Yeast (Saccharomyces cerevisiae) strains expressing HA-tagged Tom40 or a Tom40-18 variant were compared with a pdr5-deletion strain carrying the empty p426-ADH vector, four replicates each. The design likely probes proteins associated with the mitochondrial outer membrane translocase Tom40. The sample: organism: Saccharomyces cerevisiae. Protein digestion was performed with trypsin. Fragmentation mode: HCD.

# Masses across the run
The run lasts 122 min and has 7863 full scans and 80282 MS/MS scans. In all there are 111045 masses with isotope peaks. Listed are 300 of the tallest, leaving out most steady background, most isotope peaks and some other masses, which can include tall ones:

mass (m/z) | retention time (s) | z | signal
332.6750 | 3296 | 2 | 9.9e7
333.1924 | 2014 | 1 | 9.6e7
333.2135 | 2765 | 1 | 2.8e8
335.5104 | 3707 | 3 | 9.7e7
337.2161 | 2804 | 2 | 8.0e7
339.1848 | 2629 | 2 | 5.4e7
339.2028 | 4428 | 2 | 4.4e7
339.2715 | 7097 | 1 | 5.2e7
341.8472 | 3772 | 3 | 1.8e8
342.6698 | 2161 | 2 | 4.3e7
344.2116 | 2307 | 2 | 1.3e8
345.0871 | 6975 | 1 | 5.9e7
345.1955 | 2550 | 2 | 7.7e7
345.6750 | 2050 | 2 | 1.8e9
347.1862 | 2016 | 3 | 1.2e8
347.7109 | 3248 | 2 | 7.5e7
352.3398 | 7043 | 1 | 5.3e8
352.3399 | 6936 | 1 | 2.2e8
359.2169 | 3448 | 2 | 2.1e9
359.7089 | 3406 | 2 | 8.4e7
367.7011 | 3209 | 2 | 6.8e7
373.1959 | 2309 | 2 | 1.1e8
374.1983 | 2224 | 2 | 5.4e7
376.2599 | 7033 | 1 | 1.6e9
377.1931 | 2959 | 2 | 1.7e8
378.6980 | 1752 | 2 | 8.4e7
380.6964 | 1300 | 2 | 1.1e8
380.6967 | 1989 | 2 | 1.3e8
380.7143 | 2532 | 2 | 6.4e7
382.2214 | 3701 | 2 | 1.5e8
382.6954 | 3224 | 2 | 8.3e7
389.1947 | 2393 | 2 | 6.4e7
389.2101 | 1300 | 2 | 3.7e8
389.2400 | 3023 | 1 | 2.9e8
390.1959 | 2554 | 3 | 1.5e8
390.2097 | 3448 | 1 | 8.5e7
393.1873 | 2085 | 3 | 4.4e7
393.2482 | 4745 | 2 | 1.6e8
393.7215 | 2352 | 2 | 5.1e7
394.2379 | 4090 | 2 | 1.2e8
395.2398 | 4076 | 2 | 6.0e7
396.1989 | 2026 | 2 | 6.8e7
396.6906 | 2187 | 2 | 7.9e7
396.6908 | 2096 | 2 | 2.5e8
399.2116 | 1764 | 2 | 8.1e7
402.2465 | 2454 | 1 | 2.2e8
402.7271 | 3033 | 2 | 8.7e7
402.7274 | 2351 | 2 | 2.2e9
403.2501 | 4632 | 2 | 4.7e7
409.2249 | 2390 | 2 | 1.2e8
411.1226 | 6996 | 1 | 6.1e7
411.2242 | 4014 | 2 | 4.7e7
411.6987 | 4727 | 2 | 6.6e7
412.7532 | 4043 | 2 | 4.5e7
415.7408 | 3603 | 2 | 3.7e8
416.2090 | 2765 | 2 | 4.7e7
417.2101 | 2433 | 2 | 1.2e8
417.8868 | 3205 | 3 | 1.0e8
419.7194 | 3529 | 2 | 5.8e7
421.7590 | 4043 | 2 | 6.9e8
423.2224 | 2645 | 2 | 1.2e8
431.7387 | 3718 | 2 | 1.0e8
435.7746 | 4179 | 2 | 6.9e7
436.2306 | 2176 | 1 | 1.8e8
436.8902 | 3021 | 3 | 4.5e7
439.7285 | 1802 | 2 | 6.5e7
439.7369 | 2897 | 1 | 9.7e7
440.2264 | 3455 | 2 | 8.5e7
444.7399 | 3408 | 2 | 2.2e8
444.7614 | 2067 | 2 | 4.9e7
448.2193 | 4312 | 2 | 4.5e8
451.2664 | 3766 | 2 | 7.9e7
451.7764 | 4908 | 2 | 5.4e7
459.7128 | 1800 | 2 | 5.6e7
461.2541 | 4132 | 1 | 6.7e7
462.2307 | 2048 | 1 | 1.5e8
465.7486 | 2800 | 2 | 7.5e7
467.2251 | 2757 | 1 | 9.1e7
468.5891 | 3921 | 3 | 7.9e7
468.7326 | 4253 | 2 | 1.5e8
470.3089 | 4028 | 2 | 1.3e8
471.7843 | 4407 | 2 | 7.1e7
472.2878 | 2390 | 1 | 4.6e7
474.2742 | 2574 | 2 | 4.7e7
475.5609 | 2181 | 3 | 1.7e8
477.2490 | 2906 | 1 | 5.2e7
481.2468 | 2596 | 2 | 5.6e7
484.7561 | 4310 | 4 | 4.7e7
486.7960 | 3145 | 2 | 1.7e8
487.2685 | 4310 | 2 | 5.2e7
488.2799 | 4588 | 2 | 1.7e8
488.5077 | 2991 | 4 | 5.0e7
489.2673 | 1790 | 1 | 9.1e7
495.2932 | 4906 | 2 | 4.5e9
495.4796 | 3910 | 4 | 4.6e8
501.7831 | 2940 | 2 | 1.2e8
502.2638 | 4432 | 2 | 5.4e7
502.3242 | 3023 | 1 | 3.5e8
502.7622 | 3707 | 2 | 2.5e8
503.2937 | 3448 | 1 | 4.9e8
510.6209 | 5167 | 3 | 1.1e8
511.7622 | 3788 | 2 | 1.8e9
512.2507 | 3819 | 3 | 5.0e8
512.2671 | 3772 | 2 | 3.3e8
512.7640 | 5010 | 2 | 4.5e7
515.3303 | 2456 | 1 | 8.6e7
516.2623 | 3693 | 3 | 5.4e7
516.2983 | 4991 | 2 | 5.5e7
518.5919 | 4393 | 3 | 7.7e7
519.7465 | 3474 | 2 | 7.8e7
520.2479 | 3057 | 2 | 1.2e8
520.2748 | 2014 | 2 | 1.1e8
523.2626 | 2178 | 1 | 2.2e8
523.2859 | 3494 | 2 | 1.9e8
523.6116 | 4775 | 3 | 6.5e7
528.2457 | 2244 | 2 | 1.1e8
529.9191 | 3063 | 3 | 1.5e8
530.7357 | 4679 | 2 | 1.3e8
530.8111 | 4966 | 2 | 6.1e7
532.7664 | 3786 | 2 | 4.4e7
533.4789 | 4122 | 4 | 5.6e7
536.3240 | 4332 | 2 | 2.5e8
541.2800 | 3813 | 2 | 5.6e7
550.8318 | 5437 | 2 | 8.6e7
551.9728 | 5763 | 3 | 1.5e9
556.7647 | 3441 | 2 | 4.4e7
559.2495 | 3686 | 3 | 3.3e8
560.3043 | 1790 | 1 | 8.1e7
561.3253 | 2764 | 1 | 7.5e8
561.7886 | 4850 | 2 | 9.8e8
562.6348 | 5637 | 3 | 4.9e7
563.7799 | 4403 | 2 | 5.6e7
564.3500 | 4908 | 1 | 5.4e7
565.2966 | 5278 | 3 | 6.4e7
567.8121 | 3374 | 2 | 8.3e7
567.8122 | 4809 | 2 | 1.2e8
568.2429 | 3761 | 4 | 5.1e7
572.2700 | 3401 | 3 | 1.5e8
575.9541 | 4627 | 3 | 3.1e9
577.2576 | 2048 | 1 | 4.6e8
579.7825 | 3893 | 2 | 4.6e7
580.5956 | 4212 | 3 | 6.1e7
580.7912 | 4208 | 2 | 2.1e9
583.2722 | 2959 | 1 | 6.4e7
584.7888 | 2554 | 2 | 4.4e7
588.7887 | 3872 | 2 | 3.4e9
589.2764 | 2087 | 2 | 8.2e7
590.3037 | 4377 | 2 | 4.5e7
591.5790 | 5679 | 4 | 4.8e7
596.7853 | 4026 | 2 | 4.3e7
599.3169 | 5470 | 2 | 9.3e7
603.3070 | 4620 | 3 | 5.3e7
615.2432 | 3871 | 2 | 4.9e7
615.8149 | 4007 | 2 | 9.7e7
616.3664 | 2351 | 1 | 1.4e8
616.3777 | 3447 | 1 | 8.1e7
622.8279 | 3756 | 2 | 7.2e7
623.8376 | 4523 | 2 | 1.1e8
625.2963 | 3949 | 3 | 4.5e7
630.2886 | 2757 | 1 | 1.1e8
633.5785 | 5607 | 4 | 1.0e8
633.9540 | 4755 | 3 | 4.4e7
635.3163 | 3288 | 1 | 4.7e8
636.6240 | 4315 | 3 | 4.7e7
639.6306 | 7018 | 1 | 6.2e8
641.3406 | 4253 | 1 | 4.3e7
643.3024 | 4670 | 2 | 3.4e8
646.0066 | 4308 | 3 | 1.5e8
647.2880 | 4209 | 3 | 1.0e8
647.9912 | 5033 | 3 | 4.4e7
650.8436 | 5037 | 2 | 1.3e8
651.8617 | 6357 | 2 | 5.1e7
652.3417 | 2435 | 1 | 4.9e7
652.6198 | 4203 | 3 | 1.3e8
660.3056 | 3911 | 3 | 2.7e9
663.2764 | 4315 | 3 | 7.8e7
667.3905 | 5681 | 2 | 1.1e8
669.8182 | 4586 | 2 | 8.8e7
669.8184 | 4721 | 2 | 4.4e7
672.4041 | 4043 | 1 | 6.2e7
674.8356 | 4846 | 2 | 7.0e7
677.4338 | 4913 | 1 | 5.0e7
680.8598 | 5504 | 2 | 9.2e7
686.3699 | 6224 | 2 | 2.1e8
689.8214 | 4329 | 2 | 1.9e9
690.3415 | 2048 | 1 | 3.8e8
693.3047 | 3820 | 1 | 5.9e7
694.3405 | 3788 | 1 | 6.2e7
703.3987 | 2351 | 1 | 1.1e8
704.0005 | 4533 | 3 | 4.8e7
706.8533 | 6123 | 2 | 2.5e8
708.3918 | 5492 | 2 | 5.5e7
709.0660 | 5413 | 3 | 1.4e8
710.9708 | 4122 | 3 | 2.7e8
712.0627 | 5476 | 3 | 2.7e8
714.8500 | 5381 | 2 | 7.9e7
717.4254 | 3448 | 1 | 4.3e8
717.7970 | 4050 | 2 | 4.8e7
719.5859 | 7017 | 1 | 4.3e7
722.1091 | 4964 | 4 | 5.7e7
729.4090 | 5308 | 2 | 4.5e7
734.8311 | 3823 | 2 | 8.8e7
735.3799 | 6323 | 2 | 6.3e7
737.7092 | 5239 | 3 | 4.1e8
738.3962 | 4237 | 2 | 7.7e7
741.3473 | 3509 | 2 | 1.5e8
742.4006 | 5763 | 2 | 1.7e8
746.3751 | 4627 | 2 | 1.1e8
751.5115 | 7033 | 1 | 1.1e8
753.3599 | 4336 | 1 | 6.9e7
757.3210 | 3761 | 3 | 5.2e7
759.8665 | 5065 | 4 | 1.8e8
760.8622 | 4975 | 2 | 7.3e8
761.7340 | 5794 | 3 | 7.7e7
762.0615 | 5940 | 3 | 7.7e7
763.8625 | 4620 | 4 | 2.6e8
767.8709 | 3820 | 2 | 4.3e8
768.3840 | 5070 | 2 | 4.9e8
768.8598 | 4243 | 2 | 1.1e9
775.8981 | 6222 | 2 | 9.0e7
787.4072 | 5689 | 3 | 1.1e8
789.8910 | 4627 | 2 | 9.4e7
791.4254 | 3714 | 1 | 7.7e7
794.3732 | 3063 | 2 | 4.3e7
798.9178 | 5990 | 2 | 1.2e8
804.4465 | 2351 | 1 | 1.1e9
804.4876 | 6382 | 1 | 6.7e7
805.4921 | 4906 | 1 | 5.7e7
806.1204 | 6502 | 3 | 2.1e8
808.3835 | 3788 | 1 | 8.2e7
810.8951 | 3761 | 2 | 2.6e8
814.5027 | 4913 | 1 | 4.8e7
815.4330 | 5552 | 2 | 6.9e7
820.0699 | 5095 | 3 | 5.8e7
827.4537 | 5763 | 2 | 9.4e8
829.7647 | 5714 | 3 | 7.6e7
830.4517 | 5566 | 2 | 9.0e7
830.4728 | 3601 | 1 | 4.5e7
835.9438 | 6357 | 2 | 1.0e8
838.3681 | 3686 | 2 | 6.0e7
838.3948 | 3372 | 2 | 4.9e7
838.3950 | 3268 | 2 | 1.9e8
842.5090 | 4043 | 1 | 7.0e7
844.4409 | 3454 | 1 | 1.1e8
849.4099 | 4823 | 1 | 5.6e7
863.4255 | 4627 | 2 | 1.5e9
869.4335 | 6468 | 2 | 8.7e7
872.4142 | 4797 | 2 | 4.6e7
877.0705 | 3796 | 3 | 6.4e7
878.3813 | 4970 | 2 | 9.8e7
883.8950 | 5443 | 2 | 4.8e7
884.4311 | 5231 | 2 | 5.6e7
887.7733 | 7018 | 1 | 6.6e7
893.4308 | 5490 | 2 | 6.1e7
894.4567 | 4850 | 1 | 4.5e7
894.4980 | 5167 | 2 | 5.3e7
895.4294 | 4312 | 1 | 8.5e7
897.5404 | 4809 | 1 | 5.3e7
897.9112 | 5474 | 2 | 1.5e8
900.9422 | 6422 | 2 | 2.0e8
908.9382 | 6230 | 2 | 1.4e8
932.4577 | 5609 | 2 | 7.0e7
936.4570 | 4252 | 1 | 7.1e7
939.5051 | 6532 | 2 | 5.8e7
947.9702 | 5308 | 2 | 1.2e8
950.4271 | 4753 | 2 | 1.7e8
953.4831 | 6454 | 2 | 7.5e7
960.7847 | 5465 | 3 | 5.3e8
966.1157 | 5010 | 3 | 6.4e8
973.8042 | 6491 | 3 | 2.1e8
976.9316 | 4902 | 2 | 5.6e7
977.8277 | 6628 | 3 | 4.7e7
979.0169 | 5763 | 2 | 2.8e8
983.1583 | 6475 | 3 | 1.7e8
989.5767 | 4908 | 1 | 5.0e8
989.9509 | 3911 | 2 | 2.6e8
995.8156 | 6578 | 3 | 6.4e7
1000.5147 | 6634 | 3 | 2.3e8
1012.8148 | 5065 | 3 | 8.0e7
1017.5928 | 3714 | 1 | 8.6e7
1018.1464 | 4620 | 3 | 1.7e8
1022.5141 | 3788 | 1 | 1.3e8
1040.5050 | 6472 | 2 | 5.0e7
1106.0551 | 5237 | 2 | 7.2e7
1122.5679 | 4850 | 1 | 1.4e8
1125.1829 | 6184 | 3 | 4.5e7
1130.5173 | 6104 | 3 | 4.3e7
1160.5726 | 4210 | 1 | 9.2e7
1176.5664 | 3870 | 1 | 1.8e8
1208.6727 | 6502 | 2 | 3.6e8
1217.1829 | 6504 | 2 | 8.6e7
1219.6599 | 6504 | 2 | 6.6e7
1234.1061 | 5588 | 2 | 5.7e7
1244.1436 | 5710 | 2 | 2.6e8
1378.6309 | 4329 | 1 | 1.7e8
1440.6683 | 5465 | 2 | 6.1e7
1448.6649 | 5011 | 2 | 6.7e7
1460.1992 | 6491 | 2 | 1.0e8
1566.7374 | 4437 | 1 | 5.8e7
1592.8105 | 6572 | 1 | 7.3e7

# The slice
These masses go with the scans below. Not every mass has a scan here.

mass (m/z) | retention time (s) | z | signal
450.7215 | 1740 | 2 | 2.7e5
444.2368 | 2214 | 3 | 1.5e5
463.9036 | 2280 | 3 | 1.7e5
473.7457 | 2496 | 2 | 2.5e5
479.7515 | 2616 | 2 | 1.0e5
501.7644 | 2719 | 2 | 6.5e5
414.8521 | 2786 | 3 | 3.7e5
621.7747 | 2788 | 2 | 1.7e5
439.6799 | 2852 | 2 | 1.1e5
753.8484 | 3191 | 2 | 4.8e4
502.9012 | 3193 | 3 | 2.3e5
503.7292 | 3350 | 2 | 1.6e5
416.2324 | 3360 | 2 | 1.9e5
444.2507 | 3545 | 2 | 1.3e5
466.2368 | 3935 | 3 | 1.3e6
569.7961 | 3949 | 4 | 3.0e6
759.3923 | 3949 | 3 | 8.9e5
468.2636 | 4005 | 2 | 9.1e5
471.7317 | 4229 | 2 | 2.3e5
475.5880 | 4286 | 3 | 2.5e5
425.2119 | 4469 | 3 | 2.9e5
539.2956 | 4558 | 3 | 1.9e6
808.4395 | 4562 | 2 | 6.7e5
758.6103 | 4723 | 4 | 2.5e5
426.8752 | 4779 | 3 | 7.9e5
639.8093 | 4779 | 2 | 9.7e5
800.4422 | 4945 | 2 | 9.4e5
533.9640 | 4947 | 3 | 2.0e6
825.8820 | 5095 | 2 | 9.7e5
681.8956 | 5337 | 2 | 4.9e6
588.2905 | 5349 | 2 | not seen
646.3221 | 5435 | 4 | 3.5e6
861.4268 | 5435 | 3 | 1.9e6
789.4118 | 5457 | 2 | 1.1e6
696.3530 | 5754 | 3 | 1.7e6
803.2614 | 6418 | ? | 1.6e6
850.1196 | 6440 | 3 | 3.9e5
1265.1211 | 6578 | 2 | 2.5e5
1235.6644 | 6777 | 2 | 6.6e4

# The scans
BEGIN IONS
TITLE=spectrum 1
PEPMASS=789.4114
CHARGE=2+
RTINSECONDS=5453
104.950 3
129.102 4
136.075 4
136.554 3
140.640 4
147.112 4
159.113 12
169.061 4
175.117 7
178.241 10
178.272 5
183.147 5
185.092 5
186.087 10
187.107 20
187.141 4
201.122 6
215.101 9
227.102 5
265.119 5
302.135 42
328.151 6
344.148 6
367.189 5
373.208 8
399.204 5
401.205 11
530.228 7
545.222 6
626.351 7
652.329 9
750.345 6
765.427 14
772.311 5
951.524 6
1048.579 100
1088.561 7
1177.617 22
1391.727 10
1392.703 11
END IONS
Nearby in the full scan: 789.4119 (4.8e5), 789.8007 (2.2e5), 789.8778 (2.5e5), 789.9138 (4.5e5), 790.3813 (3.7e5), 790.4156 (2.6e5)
Interpreted peaks: 175.12 is y1, 652.33 is y5, 765.43 is y6, 951.52 is y8, 1048.58 is y9, 1177.62 is y10, 1391.73 is y12, 187.11 is b2, 302.14 is b3, 401.21 is b4, 159.11 is a2, 373.21 is a4, 185.09 is internal PS, 215.10 is internal VD, 227.10 is internal EP, 136.08 is immonium Y
Likeliest peptide: SVDVEPSVLYSNLR
Conf.: 99%

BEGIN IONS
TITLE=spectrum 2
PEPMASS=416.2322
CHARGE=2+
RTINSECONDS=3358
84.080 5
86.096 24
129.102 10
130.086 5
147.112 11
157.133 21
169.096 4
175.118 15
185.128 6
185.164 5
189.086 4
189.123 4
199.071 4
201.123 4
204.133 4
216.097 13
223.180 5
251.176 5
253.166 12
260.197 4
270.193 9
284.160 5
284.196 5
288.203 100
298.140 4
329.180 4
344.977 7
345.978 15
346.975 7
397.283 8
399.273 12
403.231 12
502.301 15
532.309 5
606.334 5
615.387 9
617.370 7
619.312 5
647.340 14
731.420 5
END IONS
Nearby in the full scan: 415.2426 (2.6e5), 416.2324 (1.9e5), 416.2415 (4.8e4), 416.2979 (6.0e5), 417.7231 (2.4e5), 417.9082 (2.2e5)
Interpreted peaks: 175.12 is y1, 403.23 is y3, 502.30 is y4, 615.39 is y5, 199.07 is b2-H2O, 189.09 is a2, 86.10 is immonium L/I
Likeliest peptide: ESLVIDR
Conf.: 55%
Lower-ranked matches: TDLDVIR (15%); ALDSLQGK (10%); something else (20%)

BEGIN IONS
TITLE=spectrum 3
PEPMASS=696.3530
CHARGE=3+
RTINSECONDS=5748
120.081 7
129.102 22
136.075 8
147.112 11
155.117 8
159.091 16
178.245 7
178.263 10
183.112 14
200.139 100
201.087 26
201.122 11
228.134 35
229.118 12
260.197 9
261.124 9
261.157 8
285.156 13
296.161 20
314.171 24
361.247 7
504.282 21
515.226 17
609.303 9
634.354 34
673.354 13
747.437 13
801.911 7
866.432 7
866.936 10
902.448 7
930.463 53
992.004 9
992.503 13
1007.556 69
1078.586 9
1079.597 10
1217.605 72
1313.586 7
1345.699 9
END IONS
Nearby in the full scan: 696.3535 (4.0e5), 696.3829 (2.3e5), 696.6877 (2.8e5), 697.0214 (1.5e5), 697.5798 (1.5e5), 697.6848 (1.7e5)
Interpreted peaks: 147.11 is y1, 260.20 is y2, 361.25 is y3, 1217.61 is y10, 609.30 is y10++, 1345.70 is y11, 673.35 is y11++, 801.91 is y13++, 866.43 is y14++, 930.46 is y16++, 228.13 is b2, 285.16 is b3, 129.10 is y1-H2O, 200.14 is a2, 201.09 is internal AE, 201.12 is internal DL-CO, 229.12 is internal DL, 159.09 is immonium W, 866.94 is y14++ isotope
Likeliest peptide: NLGAEWAKPSEEDLWTIK
Conf.: 99%

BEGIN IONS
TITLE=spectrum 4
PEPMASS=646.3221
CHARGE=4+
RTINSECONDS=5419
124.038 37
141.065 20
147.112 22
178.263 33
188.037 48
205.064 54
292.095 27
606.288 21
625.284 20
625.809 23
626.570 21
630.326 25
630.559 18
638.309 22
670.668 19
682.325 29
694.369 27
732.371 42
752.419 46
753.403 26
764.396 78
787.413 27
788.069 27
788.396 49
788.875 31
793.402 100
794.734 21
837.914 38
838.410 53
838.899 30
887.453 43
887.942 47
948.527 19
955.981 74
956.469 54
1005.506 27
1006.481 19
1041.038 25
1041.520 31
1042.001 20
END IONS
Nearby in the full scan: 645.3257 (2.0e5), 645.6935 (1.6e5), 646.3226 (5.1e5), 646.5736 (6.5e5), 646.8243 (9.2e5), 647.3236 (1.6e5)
Interpreted peaks: 147.11 is y1, 606.29 is y5, 625.28 is y11++, 837.91 is y15++, 887.45 is y16++, 955.98 is y17++, 1005.51 is y18++, 670.67 is y18+++, 1041.04 is y19++, 764.40 is y21+++, 793.40 is y22+++, 205.06 is b2, 292.10 is b3, 141.07 is b2-CH4SO, 630.33 is precursor-CH4SO++++, 838.41 is y15++ isotope
Likeliest peptide: GM(ox)SPLAVHVVNVLGGREEDGWSEK
Conf.: 90%

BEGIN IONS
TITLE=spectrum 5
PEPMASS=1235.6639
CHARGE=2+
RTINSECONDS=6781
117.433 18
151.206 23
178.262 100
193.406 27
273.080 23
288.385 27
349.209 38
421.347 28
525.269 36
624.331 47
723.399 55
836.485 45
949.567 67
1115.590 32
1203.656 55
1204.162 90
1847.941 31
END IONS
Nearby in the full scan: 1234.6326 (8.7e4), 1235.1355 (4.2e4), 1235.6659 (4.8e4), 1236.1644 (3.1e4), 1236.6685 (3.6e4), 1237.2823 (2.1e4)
Interpreted peaks: 349.21 is y3, 1115.59 is y10, 525.27 is b5, 624.33 is b6, 723.40 is b7, 836.49 is b8, 949.57 is b9, 1203.66 is precursor-CH4SO++, 1204.16 is precursor-CH4SO++ isotope
Likeliest peptide: PPTTQVVLLSATM(ox)PNDVLEVTTK
Conf.: 90%

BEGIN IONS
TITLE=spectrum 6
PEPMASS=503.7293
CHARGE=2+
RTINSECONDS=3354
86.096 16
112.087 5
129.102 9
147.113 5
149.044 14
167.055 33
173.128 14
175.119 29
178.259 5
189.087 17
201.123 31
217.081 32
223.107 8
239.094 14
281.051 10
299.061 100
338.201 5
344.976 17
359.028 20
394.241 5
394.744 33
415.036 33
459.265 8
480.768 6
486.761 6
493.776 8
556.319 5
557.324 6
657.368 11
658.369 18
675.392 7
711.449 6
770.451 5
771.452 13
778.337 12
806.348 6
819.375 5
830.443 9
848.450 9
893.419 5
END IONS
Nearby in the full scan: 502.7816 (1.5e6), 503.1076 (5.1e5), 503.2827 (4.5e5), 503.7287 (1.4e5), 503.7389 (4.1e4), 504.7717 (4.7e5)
Interpreted peaks: 147.11 is y1, 778.34 is y6, 129.10 is y1-H2O, 201.12 is a2, 86.10 is immonium L/I
Likeliest peptide: DIEEQMNK
Conf.: 90%

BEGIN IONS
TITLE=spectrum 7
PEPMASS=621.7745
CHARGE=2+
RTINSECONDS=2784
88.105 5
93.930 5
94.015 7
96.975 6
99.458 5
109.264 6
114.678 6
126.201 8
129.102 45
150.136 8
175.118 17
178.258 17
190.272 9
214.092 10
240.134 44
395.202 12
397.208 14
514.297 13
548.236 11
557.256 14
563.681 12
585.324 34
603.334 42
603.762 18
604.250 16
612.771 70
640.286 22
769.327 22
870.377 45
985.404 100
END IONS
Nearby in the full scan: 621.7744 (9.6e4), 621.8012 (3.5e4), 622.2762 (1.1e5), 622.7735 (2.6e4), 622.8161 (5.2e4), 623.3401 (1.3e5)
Interpreted peaks: 175.12 is y1, 395.20 is y3, 640.29 is y5, 769.33 is y6, 870.38 is y7, 985.40 is y8, 557.26 is y9++, 240.13 is b2-H2O, 612.77 is precursor-H2O++
Likeliest peptide: EKDTENMGYR
Conf.: 99%

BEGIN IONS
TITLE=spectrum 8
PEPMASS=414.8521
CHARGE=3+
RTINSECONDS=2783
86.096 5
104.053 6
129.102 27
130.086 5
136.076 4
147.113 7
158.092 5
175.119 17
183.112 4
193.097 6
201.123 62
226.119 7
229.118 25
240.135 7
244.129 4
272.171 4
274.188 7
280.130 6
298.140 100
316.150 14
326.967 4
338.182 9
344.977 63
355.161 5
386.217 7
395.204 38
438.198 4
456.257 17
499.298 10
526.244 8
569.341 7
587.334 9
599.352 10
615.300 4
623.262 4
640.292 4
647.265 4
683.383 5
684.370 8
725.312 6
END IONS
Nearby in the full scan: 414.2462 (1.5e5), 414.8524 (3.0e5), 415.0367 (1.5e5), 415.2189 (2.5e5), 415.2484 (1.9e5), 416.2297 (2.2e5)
The same neutral mass as scan 7, in a different charge state and at about the same time. Recurring here: scan 7's y1, y3 and y5.
Interpreted peaks: 175.12 is y1, 338.18 is y2, 395.20 is y3, 526.24 is y4, 640.29 is y5, 158.09 is y1-NH3, 623.26 is y5-NH3, 240.14 is b2-H2O, 355.16 is b3-H2O, 104.05 is immonium M, 136.08 is immonium Y
Likeliest peptide: EKDTENMGYR
Conf.: 99%

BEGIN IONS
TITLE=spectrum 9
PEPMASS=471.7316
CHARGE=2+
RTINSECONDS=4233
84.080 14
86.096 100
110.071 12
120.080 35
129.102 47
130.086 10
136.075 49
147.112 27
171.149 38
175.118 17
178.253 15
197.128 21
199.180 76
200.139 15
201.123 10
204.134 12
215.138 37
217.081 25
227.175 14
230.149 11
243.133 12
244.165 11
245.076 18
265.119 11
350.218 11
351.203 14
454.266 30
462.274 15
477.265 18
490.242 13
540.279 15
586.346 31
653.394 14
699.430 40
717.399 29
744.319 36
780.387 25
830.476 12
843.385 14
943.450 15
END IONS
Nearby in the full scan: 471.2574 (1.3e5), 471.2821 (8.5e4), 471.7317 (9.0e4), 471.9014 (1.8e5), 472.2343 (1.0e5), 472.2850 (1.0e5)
Interpreted peaks: 147.11 is y1, 204.13 is y2, 351.20 is y3, 744.32 is y6, 843.39 is y7, 129.10 is y1-H2O, 130.09 is y1-NH3, 171.15 is a2, 84.08 is immonium K-NH3, 120.08 is immonium F, 136.08 is immonium Y
Likeliest peptide: VVDYDFGK
Conf.: 99%

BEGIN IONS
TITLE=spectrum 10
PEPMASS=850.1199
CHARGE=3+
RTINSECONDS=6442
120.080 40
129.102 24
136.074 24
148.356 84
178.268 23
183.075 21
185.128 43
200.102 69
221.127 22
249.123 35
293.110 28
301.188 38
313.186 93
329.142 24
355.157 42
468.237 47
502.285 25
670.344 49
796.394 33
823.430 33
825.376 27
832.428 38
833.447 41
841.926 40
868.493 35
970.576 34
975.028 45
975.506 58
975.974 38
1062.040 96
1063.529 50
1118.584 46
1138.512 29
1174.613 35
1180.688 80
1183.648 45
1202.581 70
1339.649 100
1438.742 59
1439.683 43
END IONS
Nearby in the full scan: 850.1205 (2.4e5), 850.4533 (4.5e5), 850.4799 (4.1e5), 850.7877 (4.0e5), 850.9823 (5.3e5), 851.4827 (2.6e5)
Interpreted peaks: 1202.58 is y10, 1339.65 is y11, 975.03 is y17++, 1062.04 is y18++, 1118.58 is y19++, 185.13 is b2, 313.19 is b3
Likeliest peptide: LAQIC[+71.0371]GLNLIVHAEELDELVER
Conf.: 90%

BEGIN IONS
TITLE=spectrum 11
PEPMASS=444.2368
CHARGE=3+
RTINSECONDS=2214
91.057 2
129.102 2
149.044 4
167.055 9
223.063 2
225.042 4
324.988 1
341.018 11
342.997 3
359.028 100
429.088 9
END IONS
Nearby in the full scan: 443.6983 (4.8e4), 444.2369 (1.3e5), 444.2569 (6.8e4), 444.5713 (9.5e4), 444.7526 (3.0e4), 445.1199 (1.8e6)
Interpreted peaks: 129.10 is y1-H2O
Likeliest peptide: KLNDEKDNNLK
Conf.: 60%
Lower-ranked matches: something else (40%)

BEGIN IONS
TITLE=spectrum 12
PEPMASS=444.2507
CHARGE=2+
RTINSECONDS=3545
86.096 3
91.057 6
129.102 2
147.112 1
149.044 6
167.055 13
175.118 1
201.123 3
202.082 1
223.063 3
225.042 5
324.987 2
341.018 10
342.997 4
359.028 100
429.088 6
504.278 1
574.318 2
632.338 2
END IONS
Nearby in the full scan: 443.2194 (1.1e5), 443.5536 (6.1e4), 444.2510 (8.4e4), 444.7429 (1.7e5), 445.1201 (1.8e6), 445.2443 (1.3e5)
Interpreted peaks: 175.12 is y1, 504.28 is y4, 632.34 is y5, 86.10 is immonium L/I
Likeliest peptide: AAIQESLR
Conf.: 90%

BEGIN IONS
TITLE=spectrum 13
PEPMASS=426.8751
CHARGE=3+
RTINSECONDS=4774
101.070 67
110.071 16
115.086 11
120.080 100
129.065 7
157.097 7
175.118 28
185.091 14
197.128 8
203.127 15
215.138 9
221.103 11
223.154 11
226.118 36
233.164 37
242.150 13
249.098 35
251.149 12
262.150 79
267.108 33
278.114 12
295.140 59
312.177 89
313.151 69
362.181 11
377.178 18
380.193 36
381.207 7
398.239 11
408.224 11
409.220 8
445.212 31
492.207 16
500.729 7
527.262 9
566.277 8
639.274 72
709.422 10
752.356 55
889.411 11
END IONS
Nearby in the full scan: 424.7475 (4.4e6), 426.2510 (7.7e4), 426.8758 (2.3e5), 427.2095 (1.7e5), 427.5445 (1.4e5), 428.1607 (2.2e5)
Interpreted peaks: 175.12 is y1, 262.15 is y2, 377.18 is y3, 492.21 is y4, 639.27 is y5, 752.36 is y6, 889.41 is y7, 445.21 is y7++, 566.28 is y9++, 527.26 is b4, 500.73 is y8-H2O++, 233.16 is a2, 223.15 is internal HI-CO, 249.10 is internal EH-H2O, 251.15 is internal HI, 267.11 is internal EH, 362.18 is internal IEH-H2O, 380.19 is internal IEH, 110.07 is immonium H, 120.08 is immonium F
Likeliest peptide: FIEHIFDDSR
Conf.: 99%

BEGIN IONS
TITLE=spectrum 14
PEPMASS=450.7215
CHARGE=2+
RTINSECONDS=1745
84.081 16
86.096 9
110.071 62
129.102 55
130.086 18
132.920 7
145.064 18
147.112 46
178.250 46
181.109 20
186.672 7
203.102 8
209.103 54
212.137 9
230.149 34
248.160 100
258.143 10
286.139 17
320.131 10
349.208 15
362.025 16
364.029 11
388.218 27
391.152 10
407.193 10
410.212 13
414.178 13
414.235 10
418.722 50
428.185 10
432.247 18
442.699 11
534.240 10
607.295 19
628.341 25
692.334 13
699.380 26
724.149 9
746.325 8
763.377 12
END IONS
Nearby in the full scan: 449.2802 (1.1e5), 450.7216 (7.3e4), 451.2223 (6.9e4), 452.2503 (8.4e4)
Interpreted peaks: 147.11 is y1, 692.33 is y6, 763.38 is y7, 209.10 is b2, 607.30 is b6, 129.10 is y1-H2O, 130.09 is y1-NH3, 230.15 is y2-CH4SO, 628.34 is y6-CH4SO, 699.38 is y7-CH4SO, 181.11 is a2, 418.72 is precursor-CH4SO++, 84.08 is immonium K-NH3, 86.10 is immonium L/I, 110.07 is immonium H
Likeliest peptide: HAGNLNM(ox)K
Conf.: 98%

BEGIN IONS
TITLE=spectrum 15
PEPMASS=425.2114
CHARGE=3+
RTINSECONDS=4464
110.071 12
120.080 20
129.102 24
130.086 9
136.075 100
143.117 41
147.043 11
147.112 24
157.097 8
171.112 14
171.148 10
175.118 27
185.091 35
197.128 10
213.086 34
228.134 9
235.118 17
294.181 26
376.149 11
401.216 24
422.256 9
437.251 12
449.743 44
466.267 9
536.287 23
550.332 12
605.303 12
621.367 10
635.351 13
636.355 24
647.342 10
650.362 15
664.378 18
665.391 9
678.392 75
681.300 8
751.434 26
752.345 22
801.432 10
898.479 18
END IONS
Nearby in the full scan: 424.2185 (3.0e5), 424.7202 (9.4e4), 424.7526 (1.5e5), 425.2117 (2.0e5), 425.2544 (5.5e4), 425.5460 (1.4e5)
Interpreted peaks: 147.11 is y1, 294.18 is y2, 801.43 is y6, 401.22 is y6++, 898.48 is y7, 449.74 is y7++, 376.15 is b3, 129.10 is y1-H2O, 130.09 is y1-NH3, 647.34 is y5-NH3, 605.30 is internal PHQLE, 110.07 is immonium H, 120.08 is immonium F, 136.08 is immonium Y
Likeliest peptide: YPDPHQLEFK
Conf.: 99%

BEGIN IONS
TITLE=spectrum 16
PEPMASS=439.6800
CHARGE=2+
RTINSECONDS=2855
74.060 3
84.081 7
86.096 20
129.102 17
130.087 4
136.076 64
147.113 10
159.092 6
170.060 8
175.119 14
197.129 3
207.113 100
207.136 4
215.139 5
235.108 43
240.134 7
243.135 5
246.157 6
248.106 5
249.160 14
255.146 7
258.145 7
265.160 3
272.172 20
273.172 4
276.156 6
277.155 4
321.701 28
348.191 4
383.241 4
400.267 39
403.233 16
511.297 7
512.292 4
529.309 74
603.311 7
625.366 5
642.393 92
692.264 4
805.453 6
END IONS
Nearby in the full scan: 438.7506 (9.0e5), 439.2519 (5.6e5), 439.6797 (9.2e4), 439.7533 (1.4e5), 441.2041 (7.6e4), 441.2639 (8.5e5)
Interpreted peaks: 147.11 is y1, 276.16 is y2, 692.26 is y6, 129.10 is y1-H2O, 130.09 is y1-NH3, 258.15 is y2-H2O, 84.08 is immonium K-NH3, 159.09 is immonium W
Likeliest peptide: WDDADEK
Conf.: 90%
Probably mixed in: AYLEKPR (2+, m/z 438.75): 175.12 is y1, 235.11 is b2, 272.17 is y2, 348.19 is b3, 400.27 is y3, 529.31 is y4, 642.39 is y5, 805.45 is y6

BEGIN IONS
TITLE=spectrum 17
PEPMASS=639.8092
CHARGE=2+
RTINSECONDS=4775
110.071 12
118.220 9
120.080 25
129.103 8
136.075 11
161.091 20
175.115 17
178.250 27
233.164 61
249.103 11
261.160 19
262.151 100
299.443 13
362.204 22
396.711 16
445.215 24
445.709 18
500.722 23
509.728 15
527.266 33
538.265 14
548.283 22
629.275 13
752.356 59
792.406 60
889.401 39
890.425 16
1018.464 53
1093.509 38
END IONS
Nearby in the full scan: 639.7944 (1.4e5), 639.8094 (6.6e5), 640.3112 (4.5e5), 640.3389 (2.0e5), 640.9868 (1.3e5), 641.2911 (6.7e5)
The same neutral mass as scan 13, in a different charge state and at about the same time. The peaks in common include scan 13's b4, y2, y6, y7 and y7++.
Interpreted peaks: 262.15 is y2, 752.36 is y6, 889.40 is y7, 445.22 is y7++, 1018.46 is y8, 509.73 is y8++, 261.16 is b2, 527.27 is b4, 500.72 is y8-H2O++, 233.16 is a2, 362.20 is a3, 110.07 is immonium H, 120.08 is immonium F
Likeliest peptide: FIEHIFDDSR
Conf.: 90%

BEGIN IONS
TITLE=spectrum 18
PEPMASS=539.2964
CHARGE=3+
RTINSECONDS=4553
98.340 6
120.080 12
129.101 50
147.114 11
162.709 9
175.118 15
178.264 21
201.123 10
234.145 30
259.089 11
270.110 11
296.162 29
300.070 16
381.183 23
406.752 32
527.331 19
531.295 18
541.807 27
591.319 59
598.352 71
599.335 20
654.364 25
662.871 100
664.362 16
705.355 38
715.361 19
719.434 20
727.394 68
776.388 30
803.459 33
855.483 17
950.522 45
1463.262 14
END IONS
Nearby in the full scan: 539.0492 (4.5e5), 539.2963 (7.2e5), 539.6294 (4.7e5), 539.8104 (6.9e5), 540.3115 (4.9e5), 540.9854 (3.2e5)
Interpreted peaks: 147.11 is y1, 234.15 is y2, 381.18 is y3, 591.32 is y5, 296.16 is y5++, 705.36 is y6, 776.39 is y7, 727.39 is b6, 129.10 is y1-H2O
Likeliest peptide: LKELQDIANPIM(ox)SK
Conf.: 99%

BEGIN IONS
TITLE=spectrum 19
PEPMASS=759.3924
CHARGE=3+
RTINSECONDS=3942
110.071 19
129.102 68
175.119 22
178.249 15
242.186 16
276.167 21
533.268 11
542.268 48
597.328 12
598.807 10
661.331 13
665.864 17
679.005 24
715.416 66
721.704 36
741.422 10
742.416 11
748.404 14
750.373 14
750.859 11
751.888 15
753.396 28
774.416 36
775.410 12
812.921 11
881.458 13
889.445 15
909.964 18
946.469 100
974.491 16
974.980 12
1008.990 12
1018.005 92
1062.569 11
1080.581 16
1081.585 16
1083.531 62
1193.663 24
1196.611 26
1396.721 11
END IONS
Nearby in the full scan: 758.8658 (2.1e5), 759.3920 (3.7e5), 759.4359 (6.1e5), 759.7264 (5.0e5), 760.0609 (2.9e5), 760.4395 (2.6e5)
Interpreted peaks: 175.12 is y1, 533.27 is y4, 661.33 is y5, 774.42 is y6, 889.45 is y7, 946.47 is y8, 1083.53 is y9, 542.27 is y9++, 1196.61 is y10, 598.81 is y10++, 1396.72 is y12, 748.40 is y13++, 812.92 is y14++, 881.46 is y15++, 909.96 is y16++, 974.49 is y17++, 1018.01 is y18++, 679.01 is y18+++, 721.70 is y19+++, 242.19 is b2, 1080.58 is b10, 1193.66 is b11, 597.33 is b11++, 665.86 is b12++, 751.89 is b14++, 1008.99 is y18-H2O++, 1062.57 is b10-H2O, 753.40 is precursor-H2O+++, 110.07 is immonium H, 1081.59 is b10 isotope
Likeliest peptide: LKSEGHEVSILHGDLQTQER
Conf.: 99%

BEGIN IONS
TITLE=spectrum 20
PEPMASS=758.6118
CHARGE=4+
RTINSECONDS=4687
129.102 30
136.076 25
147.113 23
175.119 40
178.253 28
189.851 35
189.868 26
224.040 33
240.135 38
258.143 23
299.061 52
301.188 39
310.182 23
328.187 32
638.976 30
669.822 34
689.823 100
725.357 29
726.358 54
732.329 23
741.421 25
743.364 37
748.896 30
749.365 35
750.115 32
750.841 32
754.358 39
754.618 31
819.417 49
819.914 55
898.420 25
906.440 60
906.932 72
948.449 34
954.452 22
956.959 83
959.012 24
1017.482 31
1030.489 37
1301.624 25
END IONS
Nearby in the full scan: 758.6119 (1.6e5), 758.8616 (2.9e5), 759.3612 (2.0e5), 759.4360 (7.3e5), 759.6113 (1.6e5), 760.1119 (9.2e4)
Interpreted peaks: 147.11 is y1, 669.82 is y11++, 726.36 is y12++, 819.42 is y14++, 906.44 is y15++, 956.96 is y16++, 1030.49 is y17++, 258.14 is b2, 129.10 is y1-H2O, 948.45 is y16-NH3++, 240.14 is b2-H2O, 954.45 is b8-H2O, 732.33 is b12-H2O++, 906.93 is b15-H2O++, 754.36 is precursor-NH3++++, 819.91 is y14++ isotope
Likeliest peptide: EKWQQGNTFTC[+71.0371]SVLHEGLHNHHTEK
Conf.: 90%

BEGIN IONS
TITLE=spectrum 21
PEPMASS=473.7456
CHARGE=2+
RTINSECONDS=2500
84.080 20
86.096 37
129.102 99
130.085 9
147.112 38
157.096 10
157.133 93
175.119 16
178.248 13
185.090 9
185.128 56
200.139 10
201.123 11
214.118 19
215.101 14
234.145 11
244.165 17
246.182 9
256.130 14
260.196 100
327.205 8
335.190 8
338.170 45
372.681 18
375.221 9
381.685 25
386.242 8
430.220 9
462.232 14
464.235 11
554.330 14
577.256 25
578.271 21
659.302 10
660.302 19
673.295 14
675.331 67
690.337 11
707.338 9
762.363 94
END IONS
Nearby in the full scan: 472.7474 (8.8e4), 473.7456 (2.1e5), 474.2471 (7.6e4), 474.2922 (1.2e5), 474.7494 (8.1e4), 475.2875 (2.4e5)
Interpreted peaks: 147.11 is y1, 234.15 is y2, 335.19 is y3, 464.24 is y4, 675.33 is y6, 338.17 is y6++, 762.36 is y7, 381.69 is y7++, 185.13 is b2, 129.10 is y1-H2O, 130.09 is y1-NH3, 372.68 is y7-H2O++, 157.13 is a2, 244.17 is a3, 157.10 is internal SP-CO, 185.09 is internal SP, 201.12 is internal LS, 84.08 is immonium K-NH3, 86.10 is immonium L/I
Likeliest peptide: ALSPNETSK
Conf.: 99%

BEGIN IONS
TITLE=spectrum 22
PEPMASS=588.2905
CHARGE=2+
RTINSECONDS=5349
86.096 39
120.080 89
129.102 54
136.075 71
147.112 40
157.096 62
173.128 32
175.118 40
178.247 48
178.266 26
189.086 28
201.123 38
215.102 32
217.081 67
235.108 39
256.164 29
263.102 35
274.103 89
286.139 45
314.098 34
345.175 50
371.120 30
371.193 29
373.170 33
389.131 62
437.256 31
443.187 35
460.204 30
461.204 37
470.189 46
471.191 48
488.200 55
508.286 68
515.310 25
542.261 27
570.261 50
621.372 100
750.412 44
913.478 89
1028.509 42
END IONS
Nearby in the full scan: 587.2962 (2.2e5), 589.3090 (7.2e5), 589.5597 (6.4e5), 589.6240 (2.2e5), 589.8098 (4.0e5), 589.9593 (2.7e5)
Interpreted peaks: 175.12 is y1, 437.26 is y3, 508.29 is y4, 621.37 is y5, 750.41 is y6, 913.48 is y7, 1028.51 is y8, 263.10 is b2, 235.11 is a2, 86.10 is immonium L/I, 120.08 is immonium F, 136.08 is immonium Y
Likeliest peptide: FDYELAVYR
Conf.: 99%

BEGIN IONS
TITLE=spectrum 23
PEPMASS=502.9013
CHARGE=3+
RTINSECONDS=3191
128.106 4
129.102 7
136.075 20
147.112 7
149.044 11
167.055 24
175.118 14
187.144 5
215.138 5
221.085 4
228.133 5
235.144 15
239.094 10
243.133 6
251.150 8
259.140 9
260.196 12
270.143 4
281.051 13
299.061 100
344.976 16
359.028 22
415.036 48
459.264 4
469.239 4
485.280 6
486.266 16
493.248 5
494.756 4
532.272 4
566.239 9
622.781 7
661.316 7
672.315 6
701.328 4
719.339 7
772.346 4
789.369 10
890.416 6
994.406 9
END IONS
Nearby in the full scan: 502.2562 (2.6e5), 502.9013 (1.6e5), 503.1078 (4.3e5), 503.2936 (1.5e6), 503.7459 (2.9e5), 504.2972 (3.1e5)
Interpreted peaks: 147.11 is y1, 994.41 is y8, 566.24 is y9++, 622.78 is y10++, 672.32 is y11++, 129.10 is y1-H2O, 235.14 is a2, 136.08 is immonium Y
Likeliest peptide: YVLHC[+71.0371]QGTEEEK
Conf.: 90%
Probably mixed in: LTQEEIDR (2+, m/z 502.26): 175.12 is y1, 215.14 is b2, 532.27 is y4, 661.32 is y5, 789.37 is y6, 890.42 is y7

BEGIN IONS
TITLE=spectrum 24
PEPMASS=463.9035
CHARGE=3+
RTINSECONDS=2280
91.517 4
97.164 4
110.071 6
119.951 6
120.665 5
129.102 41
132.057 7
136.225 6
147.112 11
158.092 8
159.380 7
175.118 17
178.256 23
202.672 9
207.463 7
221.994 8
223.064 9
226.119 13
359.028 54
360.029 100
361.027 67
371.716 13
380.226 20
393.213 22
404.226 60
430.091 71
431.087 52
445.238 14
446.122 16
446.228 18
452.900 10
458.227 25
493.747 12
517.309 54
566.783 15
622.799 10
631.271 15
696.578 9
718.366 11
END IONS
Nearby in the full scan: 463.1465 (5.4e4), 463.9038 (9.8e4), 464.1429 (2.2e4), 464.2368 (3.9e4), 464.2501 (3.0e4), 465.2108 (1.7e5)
Interpreted peaks: 175.12 is y1, 404.23 is y3, 517.31 is y4, 380.23 is y6++, 566.78 is y9++, 493.75 is b8++, 158.09 is y1-NH3, 371.72 is y6-NH3++, 622.80 is y10-NH3++, 458.23 is precursor-NH3+++
Likeliest peptide: KEEEDNKLTQR
Conf.: 99%

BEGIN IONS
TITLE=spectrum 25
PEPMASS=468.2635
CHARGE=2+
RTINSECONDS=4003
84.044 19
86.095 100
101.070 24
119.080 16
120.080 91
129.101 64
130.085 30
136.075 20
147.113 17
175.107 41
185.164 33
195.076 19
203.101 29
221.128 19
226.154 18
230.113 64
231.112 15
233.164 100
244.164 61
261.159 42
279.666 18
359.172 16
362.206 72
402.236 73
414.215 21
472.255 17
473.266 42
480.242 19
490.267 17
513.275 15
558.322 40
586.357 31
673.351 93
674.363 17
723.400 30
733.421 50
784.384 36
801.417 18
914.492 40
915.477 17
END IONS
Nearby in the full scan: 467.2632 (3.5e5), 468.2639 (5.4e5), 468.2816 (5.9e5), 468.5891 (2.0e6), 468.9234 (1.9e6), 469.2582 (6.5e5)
Interpreted peaks: 147.11 is y1, 402.24 is y4, 473.27 is y5, 586.36 is y6, 733.42 is y7, 203.10 is b2, 129.10 is y1-H2O, 130.09 is y1-NH3, 175.11 is a2, 362.21 is internal TFL, 86.10 is immonium L/I, 120.08 is immonium F
Likeliest peptide: TTFLAPGTK
Conf.: 99%

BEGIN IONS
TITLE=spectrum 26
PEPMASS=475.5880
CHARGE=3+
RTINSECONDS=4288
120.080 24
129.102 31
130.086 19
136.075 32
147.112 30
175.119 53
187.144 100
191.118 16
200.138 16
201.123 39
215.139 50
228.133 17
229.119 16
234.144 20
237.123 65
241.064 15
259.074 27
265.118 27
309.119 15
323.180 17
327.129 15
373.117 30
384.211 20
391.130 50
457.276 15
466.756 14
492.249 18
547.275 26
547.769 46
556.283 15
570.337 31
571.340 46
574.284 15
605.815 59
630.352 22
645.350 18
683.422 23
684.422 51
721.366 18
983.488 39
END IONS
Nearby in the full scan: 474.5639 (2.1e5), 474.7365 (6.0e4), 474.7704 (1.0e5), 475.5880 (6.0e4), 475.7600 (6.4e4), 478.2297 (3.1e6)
Interpreted peaks: 175.12 is y1, 630.35 is y5, 384.21 is y6++, 983.49 is y8, 492.25 is y8++, 556.28 is y9++, 605.82 is y10++, 215.14 is b2, 547.28 is y9-H2O++, 547.77 is y9-NH3++, 187.14 is a2
Likeliest peptide: TLVQSEHNILDR
Conf.: 99%

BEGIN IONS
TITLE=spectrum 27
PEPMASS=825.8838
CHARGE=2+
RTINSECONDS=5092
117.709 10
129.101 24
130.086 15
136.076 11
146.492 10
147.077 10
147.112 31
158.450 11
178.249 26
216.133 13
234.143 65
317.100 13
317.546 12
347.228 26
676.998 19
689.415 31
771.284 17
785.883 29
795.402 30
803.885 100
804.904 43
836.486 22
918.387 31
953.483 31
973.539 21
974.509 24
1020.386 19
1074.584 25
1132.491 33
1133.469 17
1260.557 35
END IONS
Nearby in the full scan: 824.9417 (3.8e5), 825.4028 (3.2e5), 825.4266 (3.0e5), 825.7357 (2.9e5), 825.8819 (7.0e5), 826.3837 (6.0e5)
Interpreted peaks: nothing assigned
Likeliest peptide: not identified

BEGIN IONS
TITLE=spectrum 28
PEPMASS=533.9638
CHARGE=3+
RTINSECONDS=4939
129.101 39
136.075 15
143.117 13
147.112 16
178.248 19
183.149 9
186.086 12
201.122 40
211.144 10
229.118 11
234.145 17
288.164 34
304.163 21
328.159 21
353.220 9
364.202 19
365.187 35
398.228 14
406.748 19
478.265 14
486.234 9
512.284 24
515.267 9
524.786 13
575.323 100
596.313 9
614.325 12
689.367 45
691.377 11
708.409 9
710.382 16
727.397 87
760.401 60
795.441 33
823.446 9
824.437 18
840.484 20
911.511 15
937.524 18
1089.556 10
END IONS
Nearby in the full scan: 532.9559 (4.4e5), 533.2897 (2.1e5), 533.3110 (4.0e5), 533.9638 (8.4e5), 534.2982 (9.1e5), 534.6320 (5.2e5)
Relative to scan 18, this peptide measures about 16.00 Da lighter. Recurring here: that scan's b6, y1 and y2. Moved by the same mass, divided by the ion's charge: scan 18's y3 to 365.19, y5 to 575.32, y5++ to 288.16, y6 to 689.37, y7 to 760.40.
Interpreted peaks: 147.11 is y1, 234.15 is y2, 365.19 is y3, 478.27 is y4, 575.32 is y5, 288.16 is y5++, 689.37 is y6, 760.40 is y7, 727.40 is b6, 364.20 is b6++, 840.48 is b7, 911.51 is b8, 129.10 is y1-H2O, 353.22 is b3-H2O, 710.38 is b6-NH3, 823.45 is b7-NH3, 183.15 is internal PI-CO, 186.09 is internal AN, 201.12 is internal DI-CO, 211.14 is internal PI, 229.12 is internal DI
Likeliest peptide: LKELQDIANPIMSK
Conf.: 99%

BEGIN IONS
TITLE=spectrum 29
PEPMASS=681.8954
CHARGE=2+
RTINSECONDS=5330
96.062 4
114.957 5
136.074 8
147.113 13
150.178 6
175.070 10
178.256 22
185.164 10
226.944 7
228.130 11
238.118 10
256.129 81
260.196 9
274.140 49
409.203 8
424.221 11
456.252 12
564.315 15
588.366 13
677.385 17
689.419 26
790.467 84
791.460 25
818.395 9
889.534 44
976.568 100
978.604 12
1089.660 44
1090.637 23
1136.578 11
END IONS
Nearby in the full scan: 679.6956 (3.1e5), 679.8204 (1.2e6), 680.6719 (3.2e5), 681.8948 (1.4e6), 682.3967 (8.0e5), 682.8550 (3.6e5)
Interpreted peaks: 147.11 is y1, 260.20 is y2, 588.37 is y5, 689.42 is y6, 790.47 is y7, 889.53 is y8, 976.57 is y9, 1089.66 is y10, 175.07 is b2, 274.14 is b3, 256.13 is b3-H2O
Likeliest peptide: SSVLSVTTSQLIK
Conf.: 99%

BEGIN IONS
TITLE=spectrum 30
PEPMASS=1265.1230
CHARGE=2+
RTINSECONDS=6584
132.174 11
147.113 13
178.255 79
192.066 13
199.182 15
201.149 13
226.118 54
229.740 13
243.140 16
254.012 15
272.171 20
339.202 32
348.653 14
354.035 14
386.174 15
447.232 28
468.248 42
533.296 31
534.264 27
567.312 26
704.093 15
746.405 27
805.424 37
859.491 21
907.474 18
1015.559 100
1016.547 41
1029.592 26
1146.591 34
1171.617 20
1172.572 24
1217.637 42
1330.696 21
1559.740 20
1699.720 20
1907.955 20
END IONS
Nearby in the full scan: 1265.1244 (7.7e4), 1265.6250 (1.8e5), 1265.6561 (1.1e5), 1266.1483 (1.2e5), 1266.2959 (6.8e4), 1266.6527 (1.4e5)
Interpreted peaks: 147.11 is y1, 447.23 is y4, 534.26 is y5, 805.42 is y8, 1015.56 is y10, 1146.59 is y11, 1217.64 is y12, 1330.70 is y13, 199.18 is a2
Likeliest peptide: LIEFGFTDEM(ox)IAMPISALSGGWK
Conf.: 90%

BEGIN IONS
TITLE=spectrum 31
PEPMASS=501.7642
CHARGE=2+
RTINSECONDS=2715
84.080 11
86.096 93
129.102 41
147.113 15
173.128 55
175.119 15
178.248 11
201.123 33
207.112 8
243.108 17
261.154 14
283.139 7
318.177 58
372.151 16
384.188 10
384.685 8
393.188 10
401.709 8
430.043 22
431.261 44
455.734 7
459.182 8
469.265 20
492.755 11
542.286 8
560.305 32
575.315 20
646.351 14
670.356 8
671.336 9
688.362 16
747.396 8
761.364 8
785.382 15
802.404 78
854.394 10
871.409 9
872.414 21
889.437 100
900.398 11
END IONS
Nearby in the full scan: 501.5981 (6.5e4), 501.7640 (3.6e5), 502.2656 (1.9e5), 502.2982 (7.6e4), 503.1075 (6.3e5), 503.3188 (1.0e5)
Interpreted peaks: 147.11 is y1, 261.15 is y2, 318.18 is y3, 431.26 is y4, 560.31 is y5, 688.36 is y6, 802.40 is y7, 401.71 is y7++, 889.44 is y8, 201.12 is b2, 129.10 is y1-H2O, 670.36 is y6-H2O, 671.34 is y6-NH3, 785.38 is y7-NH3, 872.41 is y8-NH3, 173.13 is a2, 492.76 is precursor-H2O++, 243.11 is internal NQ, 372.15 is internal NQE, 459.18 is internal SNQE, 84.08 is immonium K-NH3, 86.10 is immonium L/I
Likeliest peptide: LSNQEIGNK
Conf.: 99%

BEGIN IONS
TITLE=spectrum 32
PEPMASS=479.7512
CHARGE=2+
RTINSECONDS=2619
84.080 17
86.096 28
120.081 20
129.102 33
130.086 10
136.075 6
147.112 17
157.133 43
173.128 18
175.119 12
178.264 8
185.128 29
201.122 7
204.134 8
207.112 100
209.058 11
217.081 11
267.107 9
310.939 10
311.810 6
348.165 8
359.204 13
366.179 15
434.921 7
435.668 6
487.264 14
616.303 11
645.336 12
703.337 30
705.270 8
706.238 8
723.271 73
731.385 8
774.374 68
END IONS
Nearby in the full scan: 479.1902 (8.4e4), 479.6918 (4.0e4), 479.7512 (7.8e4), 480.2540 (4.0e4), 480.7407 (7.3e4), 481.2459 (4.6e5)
Interpreted peaks: 175.12 is y1, 359.20 is y3, 487.26 is y4, 616.30 is y5, 703.34 is y6, 774.37 is y7, 185.13 is b2, 157.13 is a2, 86.10 is immonium L/I
Likeliest peptide: ALASEQPSR
Conf.: 99%

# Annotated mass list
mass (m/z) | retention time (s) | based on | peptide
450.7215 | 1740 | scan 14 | HAGNLNM(ox)K
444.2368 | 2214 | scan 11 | KLNDEKDNNLK (uncertain)
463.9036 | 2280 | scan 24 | KEEEDNKLTQR
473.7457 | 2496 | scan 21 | ALSPNETSK
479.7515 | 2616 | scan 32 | ALASEQPSR
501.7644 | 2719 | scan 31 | LSNQEIGNK
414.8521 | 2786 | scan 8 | EKDTENMGYR
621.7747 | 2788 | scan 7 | EKDTENMGYR
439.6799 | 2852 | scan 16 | WDDADEK
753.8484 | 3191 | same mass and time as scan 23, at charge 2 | YVLHC[+71.0371]QGTEEEK
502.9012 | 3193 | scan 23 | YVLHC[+71.0371]QGTEEEK
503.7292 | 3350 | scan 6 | DIEEQMNK
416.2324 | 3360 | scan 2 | ESLVIDR (uncertain)
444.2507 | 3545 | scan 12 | AAIQESLR
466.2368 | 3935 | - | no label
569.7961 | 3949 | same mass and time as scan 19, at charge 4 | LKSEGHEVSILHGDLQTQER
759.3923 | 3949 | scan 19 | LKSEGHEVSILHGDLQTQER
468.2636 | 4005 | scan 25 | TTFLAPGTK
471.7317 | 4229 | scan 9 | VVDYDFGK
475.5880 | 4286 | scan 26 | TLVQSEHNILDR
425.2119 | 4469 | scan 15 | YPDPHQLEFK
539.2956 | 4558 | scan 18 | LKELQDIANPIM(ox)SK
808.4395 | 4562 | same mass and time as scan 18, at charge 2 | LKELQDIANPIM(ox)SK
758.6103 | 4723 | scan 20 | EKWQQGNTFTC[+71.0371]SVLHEGLHNHHTEK
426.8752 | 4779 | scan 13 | FIEHIFDDSR
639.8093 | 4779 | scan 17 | FIEHIFDDSR
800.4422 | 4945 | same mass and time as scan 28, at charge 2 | LKELQDIANPIMSK
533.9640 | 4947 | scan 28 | LKELQDIANPIMSK
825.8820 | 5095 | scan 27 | no label
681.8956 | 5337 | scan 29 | SSVLSVTTSQLIK
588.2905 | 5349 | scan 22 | FDYELAVYR
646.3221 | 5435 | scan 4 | GM(ox)SPLAVHVVNVLGGREEDGWSEK
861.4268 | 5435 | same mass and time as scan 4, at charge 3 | GM(ox)SPLAVHVVNVLGGREEDGWSEK
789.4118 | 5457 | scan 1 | SVDVEPSVLYSNLR
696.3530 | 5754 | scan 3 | NLGAEWAKPSEEDLWTIK
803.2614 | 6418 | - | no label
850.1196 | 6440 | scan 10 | LAQIC[+71.0371]GLNLIVHAEELDELVER
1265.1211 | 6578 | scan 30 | LIEFGFTDEM(ox)IAMPISALSGGWK
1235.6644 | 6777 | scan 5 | PPTTQVVLLSATM(ox)PNDVLEVTTK